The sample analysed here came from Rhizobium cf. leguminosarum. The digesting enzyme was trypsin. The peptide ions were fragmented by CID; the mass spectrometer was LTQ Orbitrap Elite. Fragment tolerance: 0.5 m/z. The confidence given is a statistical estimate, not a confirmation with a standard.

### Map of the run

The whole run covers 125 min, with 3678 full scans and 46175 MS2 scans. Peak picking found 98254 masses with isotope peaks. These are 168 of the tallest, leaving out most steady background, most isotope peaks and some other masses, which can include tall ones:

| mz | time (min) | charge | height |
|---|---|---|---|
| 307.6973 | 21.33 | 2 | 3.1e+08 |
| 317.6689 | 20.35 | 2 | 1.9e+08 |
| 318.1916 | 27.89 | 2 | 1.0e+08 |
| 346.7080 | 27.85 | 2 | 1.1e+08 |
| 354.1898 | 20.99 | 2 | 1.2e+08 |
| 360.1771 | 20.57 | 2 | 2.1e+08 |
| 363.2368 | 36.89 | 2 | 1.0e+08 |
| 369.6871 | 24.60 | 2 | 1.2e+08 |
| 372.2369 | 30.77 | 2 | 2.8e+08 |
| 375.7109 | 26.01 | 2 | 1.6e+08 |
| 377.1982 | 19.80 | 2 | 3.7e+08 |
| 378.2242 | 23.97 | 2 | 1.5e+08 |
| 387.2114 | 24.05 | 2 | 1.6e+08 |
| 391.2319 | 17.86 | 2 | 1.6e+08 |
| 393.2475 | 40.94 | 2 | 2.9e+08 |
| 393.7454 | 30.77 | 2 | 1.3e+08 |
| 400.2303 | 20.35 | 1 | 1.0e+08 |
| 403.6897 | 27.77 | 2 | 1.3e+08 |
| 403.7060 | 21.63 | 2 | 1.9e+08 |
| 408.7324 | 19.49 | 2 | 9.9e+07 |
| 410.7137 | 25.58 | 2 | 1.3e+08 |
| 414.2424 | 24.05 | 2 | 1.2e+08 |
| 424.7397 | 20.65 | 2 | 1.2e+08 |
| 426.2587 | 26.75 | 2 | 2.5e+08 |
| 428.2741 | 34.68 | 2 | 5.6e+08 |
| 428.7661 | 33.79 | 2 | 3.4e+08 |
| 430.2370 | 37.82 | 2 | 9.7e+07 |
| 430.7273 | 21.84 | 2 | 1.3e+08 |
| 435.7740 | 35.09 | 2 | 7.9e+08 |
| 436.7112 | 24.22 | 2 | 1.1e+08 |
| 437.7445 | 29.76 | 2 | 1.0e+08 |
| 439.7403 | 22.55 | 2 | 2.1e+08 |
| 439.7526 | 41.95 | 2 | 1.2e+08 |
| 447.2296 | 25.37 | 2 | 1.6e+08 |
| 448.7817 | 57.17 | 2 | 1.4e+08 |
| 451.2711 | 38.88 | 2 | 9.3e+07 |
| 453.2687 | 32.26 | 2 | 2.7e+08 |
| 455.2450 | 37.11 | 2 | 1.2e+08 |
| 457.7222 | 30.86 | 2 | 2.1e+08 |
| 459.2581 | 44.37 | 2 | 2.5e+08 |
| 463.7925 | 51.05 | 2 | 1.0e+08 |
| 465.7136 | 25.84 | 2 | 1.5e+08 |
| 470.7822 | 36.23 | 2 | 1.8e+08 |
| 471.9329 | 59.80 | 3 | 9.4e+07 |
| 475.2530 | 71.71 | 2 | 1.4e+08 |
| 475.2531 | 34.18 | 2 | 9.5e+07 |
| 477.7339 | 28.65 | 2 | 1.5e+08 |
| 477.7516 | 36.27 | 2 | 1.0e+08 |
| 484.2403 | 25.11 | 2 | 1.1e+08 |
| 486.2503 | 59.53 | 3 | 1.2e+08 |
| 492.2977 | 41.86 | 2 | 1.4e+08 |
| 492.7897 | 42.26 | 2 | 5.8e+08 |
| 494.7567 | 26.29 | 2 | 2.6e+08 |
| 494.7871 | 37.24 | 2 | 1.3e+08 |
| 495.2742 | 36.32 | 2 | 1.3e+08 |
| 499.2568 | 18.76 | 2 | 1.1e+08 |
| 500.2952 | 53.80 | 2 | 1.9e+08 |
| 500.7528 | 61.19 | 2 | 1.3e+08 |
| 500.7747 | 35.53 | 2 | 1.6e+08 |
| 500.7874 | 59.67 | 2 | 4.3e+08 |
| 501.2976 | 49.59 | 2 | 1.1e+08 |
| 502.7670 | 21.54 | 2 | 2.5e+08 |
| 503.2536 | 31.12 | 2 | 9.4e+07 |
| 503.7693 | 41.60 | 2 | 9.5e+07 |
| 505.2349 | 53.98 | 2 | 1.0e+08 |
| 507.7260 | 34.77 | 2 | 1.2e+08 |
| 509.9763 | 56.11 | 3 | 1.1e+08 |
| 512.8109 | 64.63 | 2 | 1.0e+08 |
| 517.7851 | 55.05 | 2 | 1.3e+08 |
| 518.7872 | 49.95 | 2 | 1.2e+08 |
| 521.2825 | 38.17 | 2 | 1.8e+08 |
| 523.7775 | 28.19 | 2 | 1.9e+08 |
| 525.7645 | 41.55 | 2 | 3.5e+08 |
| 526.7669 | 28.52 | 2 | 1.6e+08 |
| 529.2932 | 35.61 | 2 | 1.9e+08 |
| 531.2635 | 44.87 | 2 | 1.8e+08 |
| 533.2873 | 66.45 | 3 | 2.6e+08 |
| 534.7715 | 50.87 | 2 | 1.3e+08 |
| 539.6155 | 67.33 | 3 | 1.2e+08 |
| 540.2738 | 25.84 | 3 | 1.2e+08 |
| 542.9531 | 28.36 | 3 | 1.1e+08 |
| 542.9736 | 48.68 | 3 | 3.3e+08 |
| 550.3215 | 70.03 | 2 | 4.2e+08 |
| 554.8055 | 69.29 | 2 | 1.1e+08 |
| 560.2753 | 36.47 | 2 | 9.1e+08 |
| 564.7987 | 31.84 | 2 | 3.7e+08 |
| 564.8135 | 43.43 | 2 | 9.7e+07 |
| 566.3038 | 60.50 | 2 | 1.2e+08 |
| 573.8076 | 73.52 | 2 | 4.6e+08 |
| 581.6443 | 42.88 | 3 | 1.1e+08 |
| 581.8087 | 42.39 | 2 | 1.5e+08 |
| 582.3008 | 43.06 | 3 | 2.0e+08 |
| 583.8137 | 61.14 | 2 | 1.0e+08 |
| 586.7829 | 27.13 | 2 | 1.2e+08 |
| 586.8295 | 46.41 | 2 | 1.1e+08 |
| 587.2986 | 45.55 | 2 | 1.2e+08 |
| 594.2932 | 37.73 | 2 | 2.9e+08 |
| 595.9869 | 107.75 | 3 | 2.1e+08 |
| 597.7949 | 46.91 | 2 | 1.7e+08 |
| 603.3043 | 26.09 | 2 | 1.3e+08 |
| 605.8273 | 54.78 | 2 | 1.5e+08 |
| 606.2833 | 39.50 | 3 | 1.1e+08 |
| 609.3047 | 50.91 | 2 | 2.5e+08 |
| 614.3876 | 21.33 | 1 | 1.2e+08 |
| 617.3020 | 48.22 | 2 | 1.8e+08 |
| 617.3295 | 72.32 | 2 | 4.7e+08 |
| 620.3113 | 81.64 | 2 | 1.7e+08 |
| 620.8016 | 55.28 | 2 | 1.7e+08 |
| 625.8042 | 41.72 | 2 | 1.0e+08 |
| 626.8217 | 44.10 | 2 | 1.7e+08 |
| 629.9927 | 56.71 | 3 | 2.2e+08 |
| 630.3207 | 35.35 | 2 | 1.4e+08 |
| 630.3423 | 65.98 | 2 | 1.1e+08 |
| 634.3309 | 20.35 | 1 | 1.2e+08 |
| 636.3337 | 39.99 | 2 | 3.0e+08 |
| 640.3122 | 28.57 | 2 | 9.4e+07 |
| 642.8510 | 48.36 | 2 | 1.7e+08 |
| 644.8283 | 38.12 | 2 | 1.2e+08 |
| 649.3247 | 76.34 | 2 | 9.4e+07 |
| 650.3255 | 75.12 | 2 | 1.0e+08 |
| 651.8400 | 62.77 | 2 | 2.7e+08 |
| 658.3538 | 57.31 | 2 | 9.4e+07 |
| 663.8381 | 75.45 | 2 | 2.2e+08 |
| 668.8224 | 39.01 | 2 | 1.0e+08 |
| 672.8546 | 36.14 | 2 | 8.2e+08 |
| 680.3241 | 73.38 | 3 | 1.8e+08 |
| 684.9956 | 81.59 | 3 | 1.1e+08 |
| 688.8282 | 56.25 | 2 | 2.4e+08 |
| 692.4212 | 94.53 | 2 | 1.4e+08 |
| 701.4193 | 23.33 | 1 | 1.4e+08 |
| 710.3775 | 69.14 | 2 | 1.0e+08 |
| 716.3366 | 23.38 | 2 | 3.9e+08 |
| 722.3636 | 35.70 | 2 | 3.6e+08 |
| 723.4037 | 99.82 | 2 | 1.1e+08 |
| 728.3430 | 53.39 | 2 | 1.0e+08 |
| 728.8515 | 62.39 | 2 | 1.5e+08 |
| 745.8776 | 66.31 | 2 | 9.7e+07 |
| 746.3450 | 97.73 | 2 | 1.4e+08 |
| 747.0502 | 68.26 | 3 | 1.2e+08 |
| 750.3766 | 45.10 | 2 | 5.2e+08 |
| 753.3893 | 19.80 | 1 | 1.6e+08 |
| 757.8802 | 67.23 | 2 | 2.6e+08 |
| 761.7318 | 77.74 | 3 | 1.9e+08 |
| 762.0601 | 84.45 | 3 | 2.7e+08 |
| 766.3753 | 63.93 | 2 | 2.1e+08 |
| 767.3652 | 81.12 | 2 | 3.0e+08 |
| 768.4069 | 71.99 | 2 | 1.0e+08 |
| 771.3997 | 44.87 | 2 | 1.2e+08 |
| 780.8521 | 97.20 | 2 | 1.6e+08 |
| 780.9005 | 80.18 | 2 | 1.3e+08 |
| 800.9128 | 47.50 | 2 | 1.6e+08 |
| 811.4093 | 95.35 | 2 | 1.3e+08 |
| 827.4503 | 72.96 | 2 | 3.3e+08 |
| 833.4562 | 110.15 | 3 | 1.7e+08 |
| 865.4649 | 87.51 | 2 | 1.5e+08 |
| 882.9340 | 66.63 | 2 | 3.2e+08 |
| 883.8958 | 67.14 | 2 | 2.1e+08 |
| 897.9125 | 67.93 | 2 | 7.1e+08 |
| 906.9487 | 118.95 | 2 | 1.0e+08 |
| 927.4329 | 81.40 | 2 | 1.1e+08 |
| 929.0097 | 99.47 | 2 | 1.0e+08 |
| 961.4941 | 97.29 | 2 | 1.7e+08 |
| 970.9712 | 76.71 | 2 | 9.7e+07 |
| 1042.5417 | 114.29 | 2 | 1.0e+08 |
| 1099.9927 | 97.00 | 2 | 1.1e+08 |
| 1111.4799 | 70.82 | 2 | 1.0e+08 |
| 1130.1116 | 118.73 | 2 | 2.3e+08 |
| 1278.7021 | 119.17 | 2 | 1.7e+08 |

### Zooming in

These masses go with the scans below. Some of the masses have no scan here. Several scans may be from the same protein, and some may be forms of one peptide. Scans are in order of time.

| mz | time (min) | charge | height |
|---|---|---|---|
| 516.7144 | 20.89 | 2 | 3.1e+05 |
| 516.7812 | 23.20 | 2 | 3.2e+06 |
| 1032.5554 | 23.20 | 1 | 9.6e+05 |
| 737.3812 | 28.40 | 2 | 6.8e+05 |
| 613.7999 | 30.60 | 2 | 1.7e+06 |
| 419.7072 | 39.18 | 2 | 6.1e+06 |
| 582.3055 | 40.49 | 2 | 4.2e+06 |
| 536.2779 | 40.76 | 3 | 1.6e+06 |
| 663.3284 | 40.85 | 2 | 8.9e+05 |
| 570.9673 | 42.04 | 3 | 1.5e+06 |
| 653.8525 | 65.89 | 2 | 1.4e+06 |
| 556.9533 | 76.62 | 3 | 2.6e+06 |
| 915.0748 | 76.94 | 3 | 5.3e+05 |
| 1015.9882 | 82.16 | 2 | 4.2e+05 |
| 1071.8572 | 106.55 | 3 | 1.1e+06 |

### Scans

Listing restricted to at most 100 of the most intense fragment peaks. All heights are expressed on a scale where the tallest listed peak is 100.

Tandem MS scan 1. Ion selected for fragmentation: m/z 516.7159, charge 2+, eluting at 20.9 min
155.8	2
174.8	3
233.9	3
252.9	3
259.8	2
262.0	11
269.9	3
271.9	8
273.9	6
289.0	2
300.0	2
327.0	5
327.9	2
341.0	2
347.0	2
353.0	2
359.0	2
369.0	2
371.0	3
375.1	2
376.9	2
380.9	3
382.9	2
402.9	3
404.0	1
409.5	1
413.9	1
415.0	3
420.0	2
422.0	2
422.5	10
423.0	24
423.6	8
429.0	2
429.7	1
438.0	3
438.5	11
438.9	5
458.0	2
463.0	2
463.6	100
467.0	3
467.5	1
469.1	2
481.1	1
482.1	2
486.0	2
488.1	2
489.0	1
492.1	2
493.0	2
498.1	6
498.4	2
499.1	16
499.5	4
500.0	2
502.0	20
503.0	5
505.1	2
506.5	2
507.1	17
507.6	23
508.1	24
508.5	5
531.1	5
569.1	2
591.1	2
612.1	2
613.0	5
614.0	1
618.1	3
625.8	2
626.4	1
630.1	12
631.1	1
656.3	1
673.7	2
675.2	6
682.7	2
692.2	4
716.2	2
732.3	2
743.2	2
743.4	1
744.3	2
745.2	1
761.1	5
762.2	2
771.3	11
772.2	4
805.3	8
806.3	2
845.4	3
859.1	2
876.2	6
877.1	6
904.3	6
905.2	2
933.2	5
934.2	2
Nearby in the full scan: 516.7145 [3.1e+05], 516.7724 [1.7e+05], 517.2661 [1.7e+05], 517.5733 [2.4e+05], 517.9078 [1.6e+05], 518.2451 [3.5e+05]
Proposed sequence: unidentified

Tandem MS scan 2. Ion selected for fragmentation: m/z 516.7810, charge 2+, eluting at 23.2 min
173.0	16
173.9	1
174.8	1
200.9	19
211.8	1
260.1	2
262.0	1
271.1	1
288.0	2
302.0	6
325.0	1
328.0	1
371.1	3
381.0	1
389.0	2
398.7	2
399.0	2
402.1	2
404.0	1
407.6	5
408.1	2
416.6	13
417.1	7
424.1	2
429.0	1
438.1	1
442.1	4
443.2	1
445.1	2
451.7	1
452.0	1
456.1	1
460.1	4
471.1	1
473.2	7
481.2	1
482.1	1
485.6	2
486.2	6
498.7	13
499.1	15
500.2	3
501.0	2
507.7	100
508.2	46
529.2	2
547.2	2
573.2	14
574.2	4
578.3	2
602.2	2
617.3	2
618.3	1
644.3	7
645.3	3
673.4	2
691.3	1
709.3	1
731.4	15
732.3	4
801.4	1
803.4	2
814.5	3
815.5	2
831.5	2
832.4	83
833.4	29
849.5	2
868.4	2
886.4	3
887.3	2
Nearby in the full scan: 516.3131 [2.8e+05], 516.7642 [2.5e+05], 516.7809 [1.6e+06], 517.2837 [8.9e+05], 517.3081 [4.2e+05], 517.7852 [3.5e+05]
Proposed sequence: TVTSASPEIK (confidence 99%)
Fragment assignments: a2 = 173.0, b2 = 200.9, y2 = 260.1, b3 = 302.0, y8++ = 416.6, b5-H2O = 442.1, b5-H2O iso1 = 443.2, b5 = 460.1, y4 = 486.2, prec-H2O++ = 507.7, b6-H2O = 529.2, y5 = 573.2, y5 iso1 = 574.2, y7 = 731.4, y7 iso1 = 732.3, y8-H2O = 814.5, y8 = 832.4, y8 iso1 = 833.4, b9 = 886.4, b9 iso1 = 887.3

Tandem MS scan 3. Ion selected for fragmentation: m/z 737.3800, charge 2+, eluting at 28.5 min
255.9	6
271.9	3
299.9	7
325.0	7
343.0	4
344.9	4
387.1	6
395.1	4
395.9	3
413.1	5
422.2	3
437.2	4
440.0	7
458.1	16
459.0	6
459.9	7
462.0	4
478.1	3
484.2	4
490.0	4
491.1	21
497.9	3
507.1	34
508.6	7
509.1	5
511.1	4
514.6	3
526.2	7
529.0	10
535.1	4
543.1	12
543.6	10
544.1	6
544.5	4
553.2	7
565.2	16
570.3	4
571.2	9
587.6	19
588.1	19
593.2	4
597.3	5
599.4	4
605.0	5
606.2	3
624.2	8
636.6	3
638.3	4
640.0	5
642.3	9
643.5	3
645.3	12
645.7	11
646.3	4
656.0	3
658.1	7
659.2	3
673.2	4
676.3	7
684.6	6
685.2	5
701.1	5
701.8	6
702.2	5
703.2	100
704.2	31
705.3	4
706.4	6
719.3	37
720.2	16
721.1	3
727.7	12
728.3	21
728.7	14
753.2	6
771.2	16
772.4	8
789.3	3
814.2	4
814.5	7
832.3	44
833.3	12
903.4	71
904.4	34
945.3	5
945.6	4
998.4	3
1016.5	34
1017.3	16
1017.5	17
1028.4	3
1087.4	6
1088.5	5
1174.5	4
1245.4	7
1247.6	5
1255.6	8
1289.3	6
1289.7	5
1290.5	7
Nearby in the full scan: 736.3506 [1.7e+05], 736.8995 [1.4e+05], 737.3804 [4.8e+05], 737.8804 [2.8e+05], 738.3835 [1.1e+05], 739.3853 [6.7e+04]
Proposed sequence: ALDSALAEPDSTKR (confidence 99%)
Fragment assignments: b5-H2O = 440.0, b5 = 458.1, b5 iso1 = 459.0, y4 = 491.1, a6 = 543.1, b6-H2O = 553.2, b6 = 571.2, y11++ = 587.6, b7-H2O = 624.2, b7 = 642.3, y12++ = 645.3, y6 = 703.2, y6 iso1 = 704.2, prec-H2O++ = 728.3, b8-H2O = 753.2, b8 = 771.2, b8 iso1 = 772.4, y7-H2O = 814.2, y7 = 832.3, y7 iso1 = 833.3, y8 = 903.4, y8 iso1 = 904.4, y9-H2O = 998.4, y9 = 1016.5, y9 iso1 = 1017.3, y10 = 1087.4, y10 iso1 = 1088.5, y11 = 1174.5

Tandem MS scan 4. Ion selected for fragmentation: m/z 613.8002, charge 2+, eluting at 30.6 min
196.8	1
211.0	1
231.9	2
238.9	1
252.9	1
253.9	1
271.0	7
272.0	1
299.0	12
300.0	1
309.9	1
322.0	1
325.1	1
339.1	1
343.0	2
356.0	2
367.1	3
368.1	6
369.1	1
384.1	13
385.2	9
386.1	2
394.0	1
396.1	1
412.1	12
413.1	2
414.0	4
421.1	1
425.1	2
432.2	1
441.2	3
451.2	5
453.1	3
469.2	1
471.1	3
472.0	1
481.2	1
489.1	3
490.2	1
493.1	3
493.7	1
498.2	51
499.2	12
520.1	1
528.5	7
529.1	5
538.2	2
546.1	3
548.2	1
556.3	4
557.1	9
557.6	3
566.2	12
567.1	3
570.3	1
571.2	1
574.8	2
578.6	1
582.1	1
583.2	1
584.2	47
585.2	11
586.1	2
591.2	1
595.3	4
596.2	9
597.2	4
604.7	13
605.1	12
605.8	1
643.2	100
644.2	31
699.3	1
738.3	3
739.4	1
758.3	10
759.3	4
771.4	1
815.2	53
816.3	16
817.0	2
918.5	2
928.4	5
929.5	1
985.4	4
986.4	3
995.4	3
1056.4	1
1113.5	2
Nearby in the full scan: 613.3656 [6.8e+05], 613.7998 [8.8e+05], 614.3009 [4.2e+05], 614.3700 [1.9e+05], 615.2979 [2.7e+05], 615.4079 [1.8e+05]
Proposed sequence: IGAGIGDPGPC(+57.02)GR (confidence 99%)
Fragment assignments: y2 = 231.9, a4 = 271.0, b4 = 299.0, a5 = 384.1, b5 = 412.1, b5 iso1 = 413.1, a6 = 441.2, b6-H2O = 451.2, y4-H2O = 471.1, y4 = 489.1, y4 iso1 = 490.2, y10++ = 493.1, y5-NH3 = 529.1, y5 = 546.1, a7 = 556.3, y12++ = 557.1, b7-H2O = 566.2, b7-H2O iso1 = 567.1, b7 = 584.2, b7 iso1 = 585.2, prec-H2O++ = 604.7, y6 = 643.2, y6 iso1 = 644.2, b9 = 738.3, b9 iso1 = 739.4, y7 = 758.3, y7 iso1 = 759.3, y8 = 815.2, y8 iso1 = 816.3, y9 = 928.4, y9 iso1 = 929.5, y10 = 985.4, y10 iso1 = 986.4, b11 = 995.4

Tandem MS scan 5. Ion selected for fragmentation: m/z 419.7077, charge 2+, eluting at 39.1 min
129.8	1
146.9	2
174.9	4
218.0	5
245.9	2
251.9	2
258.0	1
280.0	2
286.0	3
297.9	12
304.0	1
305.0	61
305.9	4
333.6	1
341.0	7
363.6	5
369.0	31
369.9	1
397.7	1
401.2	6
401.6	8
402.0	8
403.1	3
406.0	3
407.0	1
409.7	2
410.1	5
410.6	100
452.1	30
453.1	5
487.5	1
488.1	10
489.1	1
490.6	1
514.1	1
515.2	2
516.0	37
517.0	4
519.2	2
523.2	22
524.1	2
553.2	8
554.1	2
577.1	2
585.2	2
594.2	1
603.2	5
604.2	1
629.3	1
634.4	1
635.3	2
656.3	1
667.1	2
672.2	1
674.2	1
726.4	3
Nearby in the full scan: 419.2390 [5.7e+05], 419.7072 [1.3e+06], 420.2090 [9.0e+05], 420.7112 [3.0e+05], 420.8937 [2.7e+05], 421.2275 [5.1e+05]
Proposed sequence: (+42.01)-SRTM(+15.99)SAK (confidence 60%); else another sequence or form (confidence 40%)
Fragment assignments: y2 = 218.0, b2 = 286.0, y3 = 305.0, b3-H2O = 369.0, b3-H2O iso1 = 369.9, prec-H2O++ = 410.6, y4 = 452.1, y4 iso1 = 453.1, b4-H2O = 516.0, b4-H2O iso1 = 517.0, y5 = 553.2, y5 iso1 = 554.1, b5-H2O = 603.2, b5-H2O iso1 = 604.2

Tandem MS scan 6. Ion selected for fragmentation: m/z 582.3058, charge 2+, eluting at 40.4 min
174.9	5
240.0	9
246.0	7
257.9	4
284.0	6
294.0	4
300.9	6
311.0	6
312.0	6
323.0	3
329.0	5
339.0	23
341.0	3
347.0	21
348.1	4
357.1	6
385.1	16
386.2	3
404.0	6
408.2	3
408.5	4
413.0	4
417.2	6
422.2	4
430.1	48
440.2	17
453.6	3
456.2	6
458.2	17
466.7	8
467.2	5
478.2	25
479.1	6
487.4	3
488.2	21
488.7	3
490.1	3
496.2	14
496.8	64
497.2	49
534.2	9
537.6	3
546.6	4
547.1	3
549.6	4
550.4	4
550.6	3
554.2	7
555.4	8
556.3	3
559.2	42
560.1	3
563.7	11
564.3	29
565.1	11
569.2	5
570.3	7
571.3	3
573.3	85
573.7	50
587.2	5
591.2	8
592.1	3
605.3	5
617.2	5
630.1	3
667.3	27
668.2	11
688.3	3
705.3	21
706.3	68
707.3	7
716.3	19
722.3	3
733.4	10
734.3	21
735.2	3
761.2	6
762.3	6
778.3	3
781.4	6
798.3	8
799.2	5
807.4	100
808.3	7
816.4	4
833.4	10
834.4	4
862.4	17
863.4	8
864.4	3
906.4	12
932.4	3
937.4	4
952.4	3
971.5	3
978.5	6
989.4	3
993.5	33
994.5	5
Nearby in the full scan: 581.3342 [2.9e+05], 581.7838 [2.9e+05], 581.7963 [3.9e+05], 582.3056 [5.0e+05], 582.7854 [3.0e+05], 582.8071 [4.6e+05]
Proposed sequence: AVSVTFEPSAR (confidence 99%)
Fragment assignments: b3-H2O = 240.0, y2 = 246.0, b4-H2O = 339.0, b4 = 357.1, y4 = 430.1, b5-H2O = 440.2, b5 = 458.2, y9-H2O++ = 488.2, y9++ = 497.2, y5 = 559.2, y5 iso1 = 560.1, prec-H2O++ = 573.3, b6-H2O = 587.2, b6 = 605.3, y6-H2O = 688.3, y6 = 706.3, y6 iso1 = 707.3, b7-H2O = 716.3, b7 = 734.3, b7 iso1 = 735.2, y7 = 807.4, y7 iso1 = 808.3, y8 = 906.4, b10-H2O = 971.5, b10 = 989.4, y9 = 993.5, y9 iso1 = 994.5

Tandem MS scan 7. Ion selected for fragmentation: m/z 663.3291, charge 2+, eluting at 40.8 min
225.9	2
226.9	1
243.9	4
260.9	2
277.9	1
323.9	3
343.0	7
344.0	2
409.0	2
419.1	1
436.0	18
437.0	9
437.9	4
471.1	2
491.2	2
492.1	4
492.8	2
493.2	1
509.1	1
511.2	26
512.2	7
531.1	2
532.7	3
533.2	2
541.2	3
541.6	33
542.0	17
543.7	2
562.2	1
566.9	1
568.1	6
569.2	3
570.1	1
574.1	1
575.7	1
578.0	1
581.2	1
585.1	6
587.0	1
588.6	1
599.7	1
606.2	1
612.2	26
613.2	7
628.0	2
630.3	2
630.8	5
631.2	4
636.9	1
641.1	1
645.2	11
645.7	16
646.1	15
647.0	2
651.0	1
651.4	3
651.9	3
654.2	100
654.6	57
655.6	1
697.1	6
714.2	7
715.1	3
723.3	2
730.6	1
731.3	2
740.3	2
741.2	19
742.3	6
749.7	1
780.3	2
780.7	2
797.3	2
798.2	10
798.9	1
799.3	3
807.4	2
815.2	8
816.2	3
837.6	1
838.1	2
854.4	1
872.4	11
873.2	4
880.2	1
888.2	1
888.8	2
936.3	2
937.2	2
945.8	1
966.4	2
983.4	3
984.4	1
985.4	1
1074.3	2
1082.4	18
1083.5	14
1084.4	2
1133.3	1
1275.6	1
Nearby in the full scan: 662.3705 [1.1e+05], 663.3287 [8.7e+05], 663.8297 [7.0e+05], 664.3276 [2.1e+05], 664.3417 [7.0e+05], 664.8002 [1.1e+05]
Proposed sequence: QDPLMETPAPAR (confidence 99%)
Fragment assignments: b2 = 243.9, b3-NH3 = 323.9, y3 = 343.0, b4-H2O = 436.0, y5 = 511.2, y5 iso1 = 512.2, y10-H2O++ = 532.7, y10++ = 541.6, b5-NH3 = 568.1, b5-NH3 iso1 = 569.2, b5 = 585.1, y6 = 612.2, y6 iso1 = 613.2, prec-H2O++ = 654.2, b6-NH3 = 697.1, b6 = 714.2, b6 iso1 = 715.1, y7-H2O = 723.3, y7 = 741.2, y7 iso1 = 742.3, b7-H2O = 797.3, b7-NH3 = 798.2, b7 = 815.2, b7 iso1 = 816.2, y8 = 872.4, y8 iso1 = 873.2, b9 = 983.4, b9 iso1 = 984.4, y10 = 1082.4, y10 iso1 = 1083.5

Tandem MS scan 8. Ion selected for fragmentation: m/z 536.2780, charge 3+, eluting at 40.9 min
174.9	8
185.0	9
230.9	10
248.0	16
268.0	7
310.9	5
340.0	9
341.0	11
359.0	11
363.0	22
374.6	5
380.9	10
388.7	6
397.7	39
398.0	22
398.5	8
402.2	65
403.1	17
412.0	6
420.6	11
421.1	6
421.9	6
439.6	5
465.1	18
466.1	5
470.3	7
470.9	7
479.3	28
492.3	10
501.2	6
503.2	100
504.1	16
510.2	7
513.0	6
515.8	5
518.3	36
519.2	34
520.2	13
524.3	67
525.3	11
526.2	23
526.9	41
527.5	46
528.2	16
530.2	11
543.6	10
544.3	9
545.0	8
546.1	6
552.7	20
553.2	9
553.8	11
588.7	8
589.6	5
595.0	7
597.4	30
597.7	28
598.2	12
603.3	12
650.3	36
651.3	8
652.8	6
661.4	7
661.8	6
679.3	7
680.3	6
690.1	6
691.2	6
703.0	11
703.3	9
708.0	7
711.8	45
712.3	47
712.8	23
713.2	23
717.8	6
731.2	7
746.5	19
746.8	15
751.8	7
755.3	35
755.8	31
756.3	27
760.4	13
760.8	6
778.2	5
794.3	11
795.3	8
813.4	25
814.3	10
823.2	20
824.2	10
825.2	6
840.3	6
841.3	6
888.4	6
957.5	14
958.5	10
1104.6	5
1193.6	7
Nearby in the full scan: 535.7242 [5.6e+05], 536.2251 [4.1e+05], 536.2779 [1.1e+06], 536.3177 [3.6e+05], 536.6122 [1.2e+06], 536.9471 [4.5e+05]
Proposed sequence: PSTKPPADYFTGAVR (confidence 99%)
Fragment assignments: y1 = 174.9, b2 = 185.0, b3-H2O = 268.0, b7++ = 340.0, b8++ = 397.7, y4 = 402.2, y4 iso1 = 403.1, y8++ = 465.1, b9++ = 479.3, y5 = 503.2, y5 iso1 = 504.1, b10++ = 552.7, y11++ = 597.4, b11++ = 603.3, y6 = 650.3, y6 iso1 = 651.3, b7 = 679.3, y13++ = 712.3, y14++ = 755.3, b8 = 794.3, y7 = 813.4, y7 iso1 = 814.3, b9 = 957.5, b9 iso1 = 958.5, b10 = 1104.6, y11 = 1193.6

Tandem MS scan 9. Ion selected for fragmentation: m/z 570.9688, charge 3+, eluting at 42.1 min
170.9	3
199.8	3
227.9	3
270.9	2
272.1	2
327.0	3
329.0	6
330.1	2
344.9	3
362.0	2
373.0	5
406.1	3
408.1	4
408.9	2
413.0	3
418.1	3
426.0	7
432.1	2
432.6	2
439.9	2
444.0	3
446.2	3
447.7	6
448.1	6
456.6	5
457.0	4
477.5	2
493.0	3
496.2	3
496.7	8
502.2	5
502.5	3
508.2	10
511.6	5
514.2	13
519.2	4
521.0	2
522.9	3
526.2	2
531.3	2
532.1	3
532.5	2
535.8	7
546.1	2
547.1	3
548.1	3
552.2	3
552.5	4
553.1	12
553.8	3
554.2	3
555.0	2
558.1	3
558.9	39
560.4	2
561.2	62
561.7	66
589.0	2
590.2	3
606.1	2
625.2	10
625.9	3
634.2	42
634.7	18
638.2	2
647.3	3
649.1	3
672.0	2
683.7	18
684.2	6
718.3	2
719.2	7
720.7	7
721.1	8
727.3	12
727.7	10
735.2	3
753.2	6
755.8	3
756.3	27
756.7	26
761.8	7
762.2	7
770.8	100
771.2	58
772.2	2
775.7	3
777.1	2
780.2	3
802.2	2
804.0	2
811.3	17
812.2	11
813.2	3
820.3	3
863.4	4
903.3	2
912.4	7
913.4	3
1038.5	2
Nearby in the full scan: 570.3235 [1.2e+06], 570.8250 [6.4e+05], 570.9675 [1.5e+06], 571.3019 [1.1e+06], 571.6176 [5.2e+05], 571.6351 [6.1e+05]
Proposed sequence: not identified

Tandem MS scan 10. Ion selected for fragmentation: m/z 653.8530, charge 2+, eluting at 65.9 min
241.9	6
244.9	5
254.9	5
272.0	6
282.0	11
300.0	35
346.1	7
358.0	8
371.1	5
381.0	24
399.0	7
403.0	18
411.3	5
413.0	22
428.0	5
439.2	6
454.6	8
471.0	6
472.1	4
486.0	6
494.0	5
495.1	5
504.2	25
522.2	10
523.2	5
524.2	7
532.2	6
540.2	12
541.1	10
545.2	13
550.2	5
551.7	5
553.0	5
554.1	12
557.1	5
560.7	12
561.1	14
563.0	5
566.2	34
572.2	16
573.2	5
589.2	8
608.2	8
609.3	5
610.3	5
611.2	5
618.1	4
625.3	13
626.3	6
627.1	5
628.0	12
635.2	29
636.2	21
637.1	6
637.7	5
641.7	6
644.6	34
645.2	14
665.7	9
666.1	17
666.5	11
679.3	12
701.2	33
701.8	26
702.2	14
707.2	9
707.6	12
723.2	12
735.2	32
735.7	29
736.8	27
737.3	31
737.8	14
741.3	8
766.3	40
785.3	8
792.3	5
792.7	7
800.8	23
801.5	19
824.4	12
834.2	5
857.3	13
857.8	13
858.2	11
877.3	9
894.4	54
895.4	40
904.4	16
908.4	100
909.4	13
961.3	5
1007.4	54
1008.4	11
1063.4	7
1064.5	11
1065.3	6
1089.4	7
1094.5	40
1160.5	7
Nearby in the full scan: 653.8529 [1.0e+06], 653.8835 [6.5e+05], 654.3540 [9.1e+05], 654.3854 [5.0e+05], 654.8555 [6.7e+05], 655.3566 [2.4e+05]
Proposed sequence: DAIIQSLYGGAAK (confidence 99%)
Fragment assignments: b3-H2O = 282.0, b3 = 300.0, y4 = 346.1, y5 = 403.0, b4 = 413.0, y10++ = 504.2, b5-NH3 = 524.2, y11++ = 560.7, y6 = 566.2, prec-H2O++ = 644.6, y7 = 679.3, b7-H2O = 723.2, b7 = 741.3, y8 = 766.3, y9-NH3 = 877.3, y9 = 894.4, y9 iso1 = 895.4, b8 = 904.4, b9 = 961.3, y10 = 1007.4, y10 iso1 = 1008.4, b11 = 1089.4, b12 = 1160.5

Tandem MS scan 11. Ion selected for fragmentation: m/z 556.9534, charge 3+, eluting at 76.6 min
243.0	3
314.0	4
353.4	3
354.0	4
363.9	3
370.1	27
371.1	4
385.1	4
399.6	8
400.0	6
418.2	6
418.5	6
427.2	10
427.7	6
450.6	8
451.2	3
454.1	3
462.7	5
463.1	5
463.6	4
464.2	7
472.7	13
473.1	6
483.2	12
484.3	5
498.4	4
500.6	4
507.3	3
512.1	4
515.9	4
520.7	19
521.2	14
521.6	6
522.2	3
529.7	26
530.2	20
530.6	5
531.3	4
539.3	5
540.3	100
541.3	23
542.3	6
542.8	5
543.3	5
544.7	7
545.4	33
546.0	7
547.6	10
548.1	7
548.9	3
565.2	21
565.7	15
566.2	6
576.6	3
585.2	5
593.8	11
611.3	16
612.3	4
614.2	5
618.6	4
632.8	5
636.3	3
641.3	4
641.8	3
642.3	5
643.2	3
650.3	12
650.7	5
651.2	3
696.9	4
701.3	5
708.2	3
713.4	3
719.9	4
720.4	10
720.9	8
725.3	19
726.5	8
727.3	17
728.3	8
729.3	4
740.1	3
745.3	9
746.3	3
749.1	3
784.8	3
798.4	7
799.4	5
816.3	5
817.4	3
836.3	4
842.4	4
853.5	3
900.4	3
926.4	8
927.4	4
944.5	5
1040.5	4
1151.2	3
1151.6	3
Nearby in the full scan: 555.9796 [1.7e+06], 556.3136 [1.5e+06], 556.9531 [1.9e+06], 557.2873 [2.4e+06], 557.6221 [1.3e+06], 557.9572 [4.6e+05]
Proposed sequence: none found

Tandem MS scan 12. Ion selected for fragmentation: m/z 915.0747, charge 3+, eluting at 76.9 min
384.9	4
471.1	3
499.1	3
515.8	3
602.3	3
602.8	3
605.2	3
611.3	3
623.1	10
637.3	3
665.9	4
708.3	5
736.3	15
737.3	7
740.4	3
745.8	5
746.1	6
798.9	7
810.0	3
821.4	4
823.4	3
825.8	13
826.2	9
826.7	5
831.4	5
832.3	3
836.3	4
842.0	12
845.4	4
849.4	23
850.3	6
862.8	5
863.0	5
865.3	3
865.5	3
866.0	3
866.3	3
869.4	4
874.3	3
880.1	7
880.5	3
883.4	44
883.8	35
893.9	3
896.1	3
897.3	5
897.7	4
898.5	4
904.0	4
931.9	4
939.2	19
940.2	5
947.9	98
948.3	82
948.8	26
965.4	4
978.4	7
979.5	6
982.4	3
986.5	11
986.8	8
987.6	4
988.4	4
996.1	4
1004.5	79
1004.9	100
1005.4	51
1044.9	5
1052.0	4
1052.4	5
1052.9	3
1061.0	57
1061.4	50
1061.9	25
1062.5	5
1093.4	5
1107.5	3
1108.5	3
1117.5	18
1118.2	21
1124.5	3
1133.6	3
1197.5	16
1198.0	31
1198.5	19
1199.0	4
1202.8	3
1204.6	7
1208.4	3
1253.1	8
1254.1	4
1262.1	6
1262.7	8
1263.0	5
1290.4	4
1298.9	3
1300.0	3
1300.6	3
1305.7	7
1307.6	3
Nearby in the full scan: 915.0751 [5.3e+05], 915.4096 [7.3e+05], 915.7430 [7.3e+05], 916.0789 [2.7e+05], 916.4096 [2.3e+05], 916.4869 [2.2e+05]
Proposed sequence: GYEC(+57.02)LLLEDC(+57.02)C(+57.02)GATDYGNHLAAIK (confidence 99%)
Fragment assignments: b5 = 623.1, y13++ = 665.9, b6 = 736.3, b6 iso1 = 737.3, y15++ = 825.8, y22+++ = 842.0, b7 = 849.4, b7 iso1 = 850.3, y16++ = 883.4, y17++ = 947.9, b8 = 978.4, y9 = 986.5, y18++ = 1004.9, y19++ = 1061.0, b9 = 1093.4, y20++ = 1117.5, y21++ = 1197.5, b21-NH3++ or b21-H2O++ = 1198.5, y22-H2O++ = 1253.1, y22++ = 1262.1

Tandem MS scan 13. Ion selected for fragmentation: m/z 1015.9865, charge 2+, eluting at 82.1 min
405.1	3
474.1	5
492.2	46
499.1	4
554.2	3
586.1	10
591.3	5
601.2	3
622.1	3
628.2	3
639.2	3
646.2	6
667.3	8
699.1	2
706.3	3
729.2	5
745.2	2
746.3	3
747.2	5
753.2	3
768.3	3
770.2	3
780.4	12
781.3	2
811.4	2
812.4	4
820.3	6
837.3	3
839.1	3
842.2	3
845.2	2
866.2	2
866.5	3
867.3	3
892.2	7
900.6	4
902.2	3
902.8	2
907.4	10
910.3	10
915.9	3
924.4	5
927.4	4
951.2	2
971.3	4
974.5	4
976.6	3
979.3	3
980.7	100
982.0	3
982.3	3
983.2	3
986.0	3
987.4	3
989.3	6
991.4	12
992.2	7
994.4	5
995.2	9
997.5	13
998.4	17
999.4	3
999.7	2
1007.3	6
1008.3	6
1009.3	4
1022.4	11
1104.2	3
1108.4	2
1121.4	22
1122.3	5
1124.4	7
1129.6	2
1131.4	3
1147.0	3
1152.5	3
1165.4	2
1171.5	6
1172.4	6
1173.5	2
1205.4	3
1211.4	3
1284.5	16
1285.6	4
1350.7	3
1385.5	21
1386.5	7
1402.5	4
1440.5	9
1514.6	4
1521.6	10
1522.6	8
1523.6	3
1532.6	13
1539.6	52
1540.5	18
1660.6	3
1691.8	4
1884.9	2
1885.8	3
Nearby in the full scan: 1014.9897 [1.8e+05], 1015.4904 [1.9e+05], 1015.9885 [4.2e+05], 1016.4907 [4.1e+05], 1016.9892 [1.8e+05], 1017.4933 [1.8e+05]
Proposed sequence: AGEIQFTYVDSNDVPTFK (confidence 99%)
Fragment assignments: y4-H2O = 474.1, y4 = 492.2, b5 = 499.1, y5 = 591.3, b6-H2O = 628.2, b6 = 646.2, y6 = 706.3, b7-H2O = 729.2, b7 = 747.2, y7 = 820.3, b8-H2O = 892.2, y8 = 907.4, b8 = 910.3, y17++ = 980.7, b9-H2O = 991.4, b9-H2O iso1 = 992.2, y9 = 1022.4, y10 = 1121.4, y10 iso1 = 1122.3, b10 = 1124.4, b11 = 1211.4, y11 = 1284.5, y11 iso1 = 1285.6, y12 = 1385.5, y12 iso1 = 1386.5, b13 = 1440.5, y13-H2O = 1514.6, b14-H2O = 1521.6, y13 = 1532.6, b14 = 1539.6, b14 iso1 = 1540.5, y14 = 1660.6

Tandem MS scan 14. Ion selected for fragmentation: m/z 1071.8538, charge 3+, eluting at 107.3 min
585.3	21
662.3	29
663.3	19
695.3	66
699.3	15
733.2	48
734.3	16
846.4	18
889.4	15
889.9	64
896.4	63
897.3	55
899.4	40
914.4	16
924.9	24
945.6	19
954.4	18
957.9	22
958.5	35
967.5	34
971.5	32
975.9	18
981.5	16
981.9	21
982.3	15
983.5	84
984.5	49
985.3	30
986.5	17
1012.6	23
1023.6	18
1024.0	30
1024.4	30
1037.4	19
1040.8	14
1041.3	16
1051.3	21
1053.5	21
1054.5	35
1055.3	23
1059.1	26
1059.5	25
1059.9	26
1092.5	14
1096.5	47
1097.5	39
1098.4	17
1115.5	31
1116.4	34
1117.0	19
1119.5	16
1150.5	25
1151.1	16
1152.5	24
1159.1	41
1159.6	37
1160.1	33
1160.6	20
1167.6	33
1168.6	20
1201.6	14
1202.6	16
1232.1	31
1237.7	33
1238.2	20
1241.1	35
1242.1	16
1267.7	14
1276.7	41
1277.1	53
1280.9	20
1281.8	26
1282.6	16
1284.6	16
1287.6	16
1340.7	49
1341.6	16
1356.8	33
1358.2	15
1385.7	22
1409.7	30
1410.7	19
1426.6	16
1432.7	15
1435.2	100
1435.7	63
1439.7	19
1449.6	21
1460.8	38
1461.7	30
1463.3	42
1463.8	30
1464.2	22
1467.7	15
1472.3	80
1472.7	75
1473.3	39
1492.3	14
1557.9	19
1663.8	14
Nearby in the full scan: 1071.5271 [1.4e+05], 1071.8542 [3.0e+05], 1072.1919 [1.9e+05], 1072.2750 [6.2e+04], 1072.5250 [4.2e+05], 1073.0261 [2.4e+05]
Proposed sequence: unknown

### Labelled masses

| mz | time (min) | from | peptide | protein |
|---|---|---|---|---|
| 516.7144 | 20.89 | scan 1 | unknown | - |
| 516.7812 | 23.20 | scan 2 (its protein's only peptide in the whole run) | TVTSASPEIK | Branched-chain-amino-acid aminotransferase (A0A179B8V8) (rests on one peptide) |
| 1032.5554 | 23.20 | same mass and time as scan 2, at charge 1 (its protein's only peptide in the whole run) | TVTSASPEIK | Branched-chain-amino-acid aminotransferase (A0A179B8V8) (rests on one peptide) |
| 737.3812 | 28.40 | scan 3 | ALDSALAEPDSTKR | ABC transporter substrate-binding protein (A0AAJ1ADJ6) |
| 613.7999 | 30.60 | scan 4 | IGAGIGDPGPC(+57.02)GR | Nicotinamidase-related amidase (A0A7Z0DVY2) |
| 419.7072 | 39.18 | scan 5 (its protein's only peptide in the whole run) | (+42.01)-SRTM(+15.99)SAK (uncertain) | TetR family transcriptional regulator (A0A154IQ13), if the peptide is right (rests on one peptide) |
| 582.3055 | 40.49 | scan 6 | AVSVTFEPSAR | Cupin domain-containing protein (A0A7Y2R2E5) |
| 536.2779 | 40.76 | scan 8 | PSTKPPADYFTGAVR | Cupin domain-containing protein (A0A7Y2R2E5) |
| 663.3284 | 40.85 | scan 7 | QDPLMETPAPAR | Cupin domain-containing protein (A0A7Y2R2E5) |
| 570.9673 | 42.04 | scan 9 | unknown | - |
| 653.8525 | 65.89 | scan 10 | DAIIQSLYGGAAK | ABC transporter substrate-binding protein (A0AAJ1ADJ6) |
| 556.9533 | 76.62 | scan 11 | unknown | - |
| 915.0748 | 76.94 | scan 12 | GYEC(+57.02)LLLEDC(+57.02)C(+57.02)GATDYGNHLAAIK | Nicotinamidase-related amidase (A0A7Z0DVY2) |
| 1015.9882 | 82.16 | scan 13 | AGEIQFTYVDSNDVPTFK | ABC transporter substrate-binding protein (A0AAJ1ADJ6) |
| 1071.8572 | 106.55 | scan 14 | unknown | - |

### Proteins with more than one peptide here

- Scans 3, 10 and 13: 3 peptides of ABC transporter substrate-binding protein (HFO42_26960, A0AAJ1ADJ6, Rhizobium leguminosarum). These scans cover residues 249-266, 309-321 and 461-474 of its 532 residues.
- Scans 4 and 12: 2 peptides of Nicotinamidase-related amidase (GGE66_003818, A0A7Z0DVY2, Rhizobium leguminosarum). These scans cover residues 105-117 and 188-211 of its 234 residues.
- Scans 6, 7 and 8: 3 peptides of Cupin domain-containing protein (HLI17_07195, A0A7Y2R2E5, Rhizobium laguerreae). These scans cover residues 17-43 and 46-56 of its 140 residues.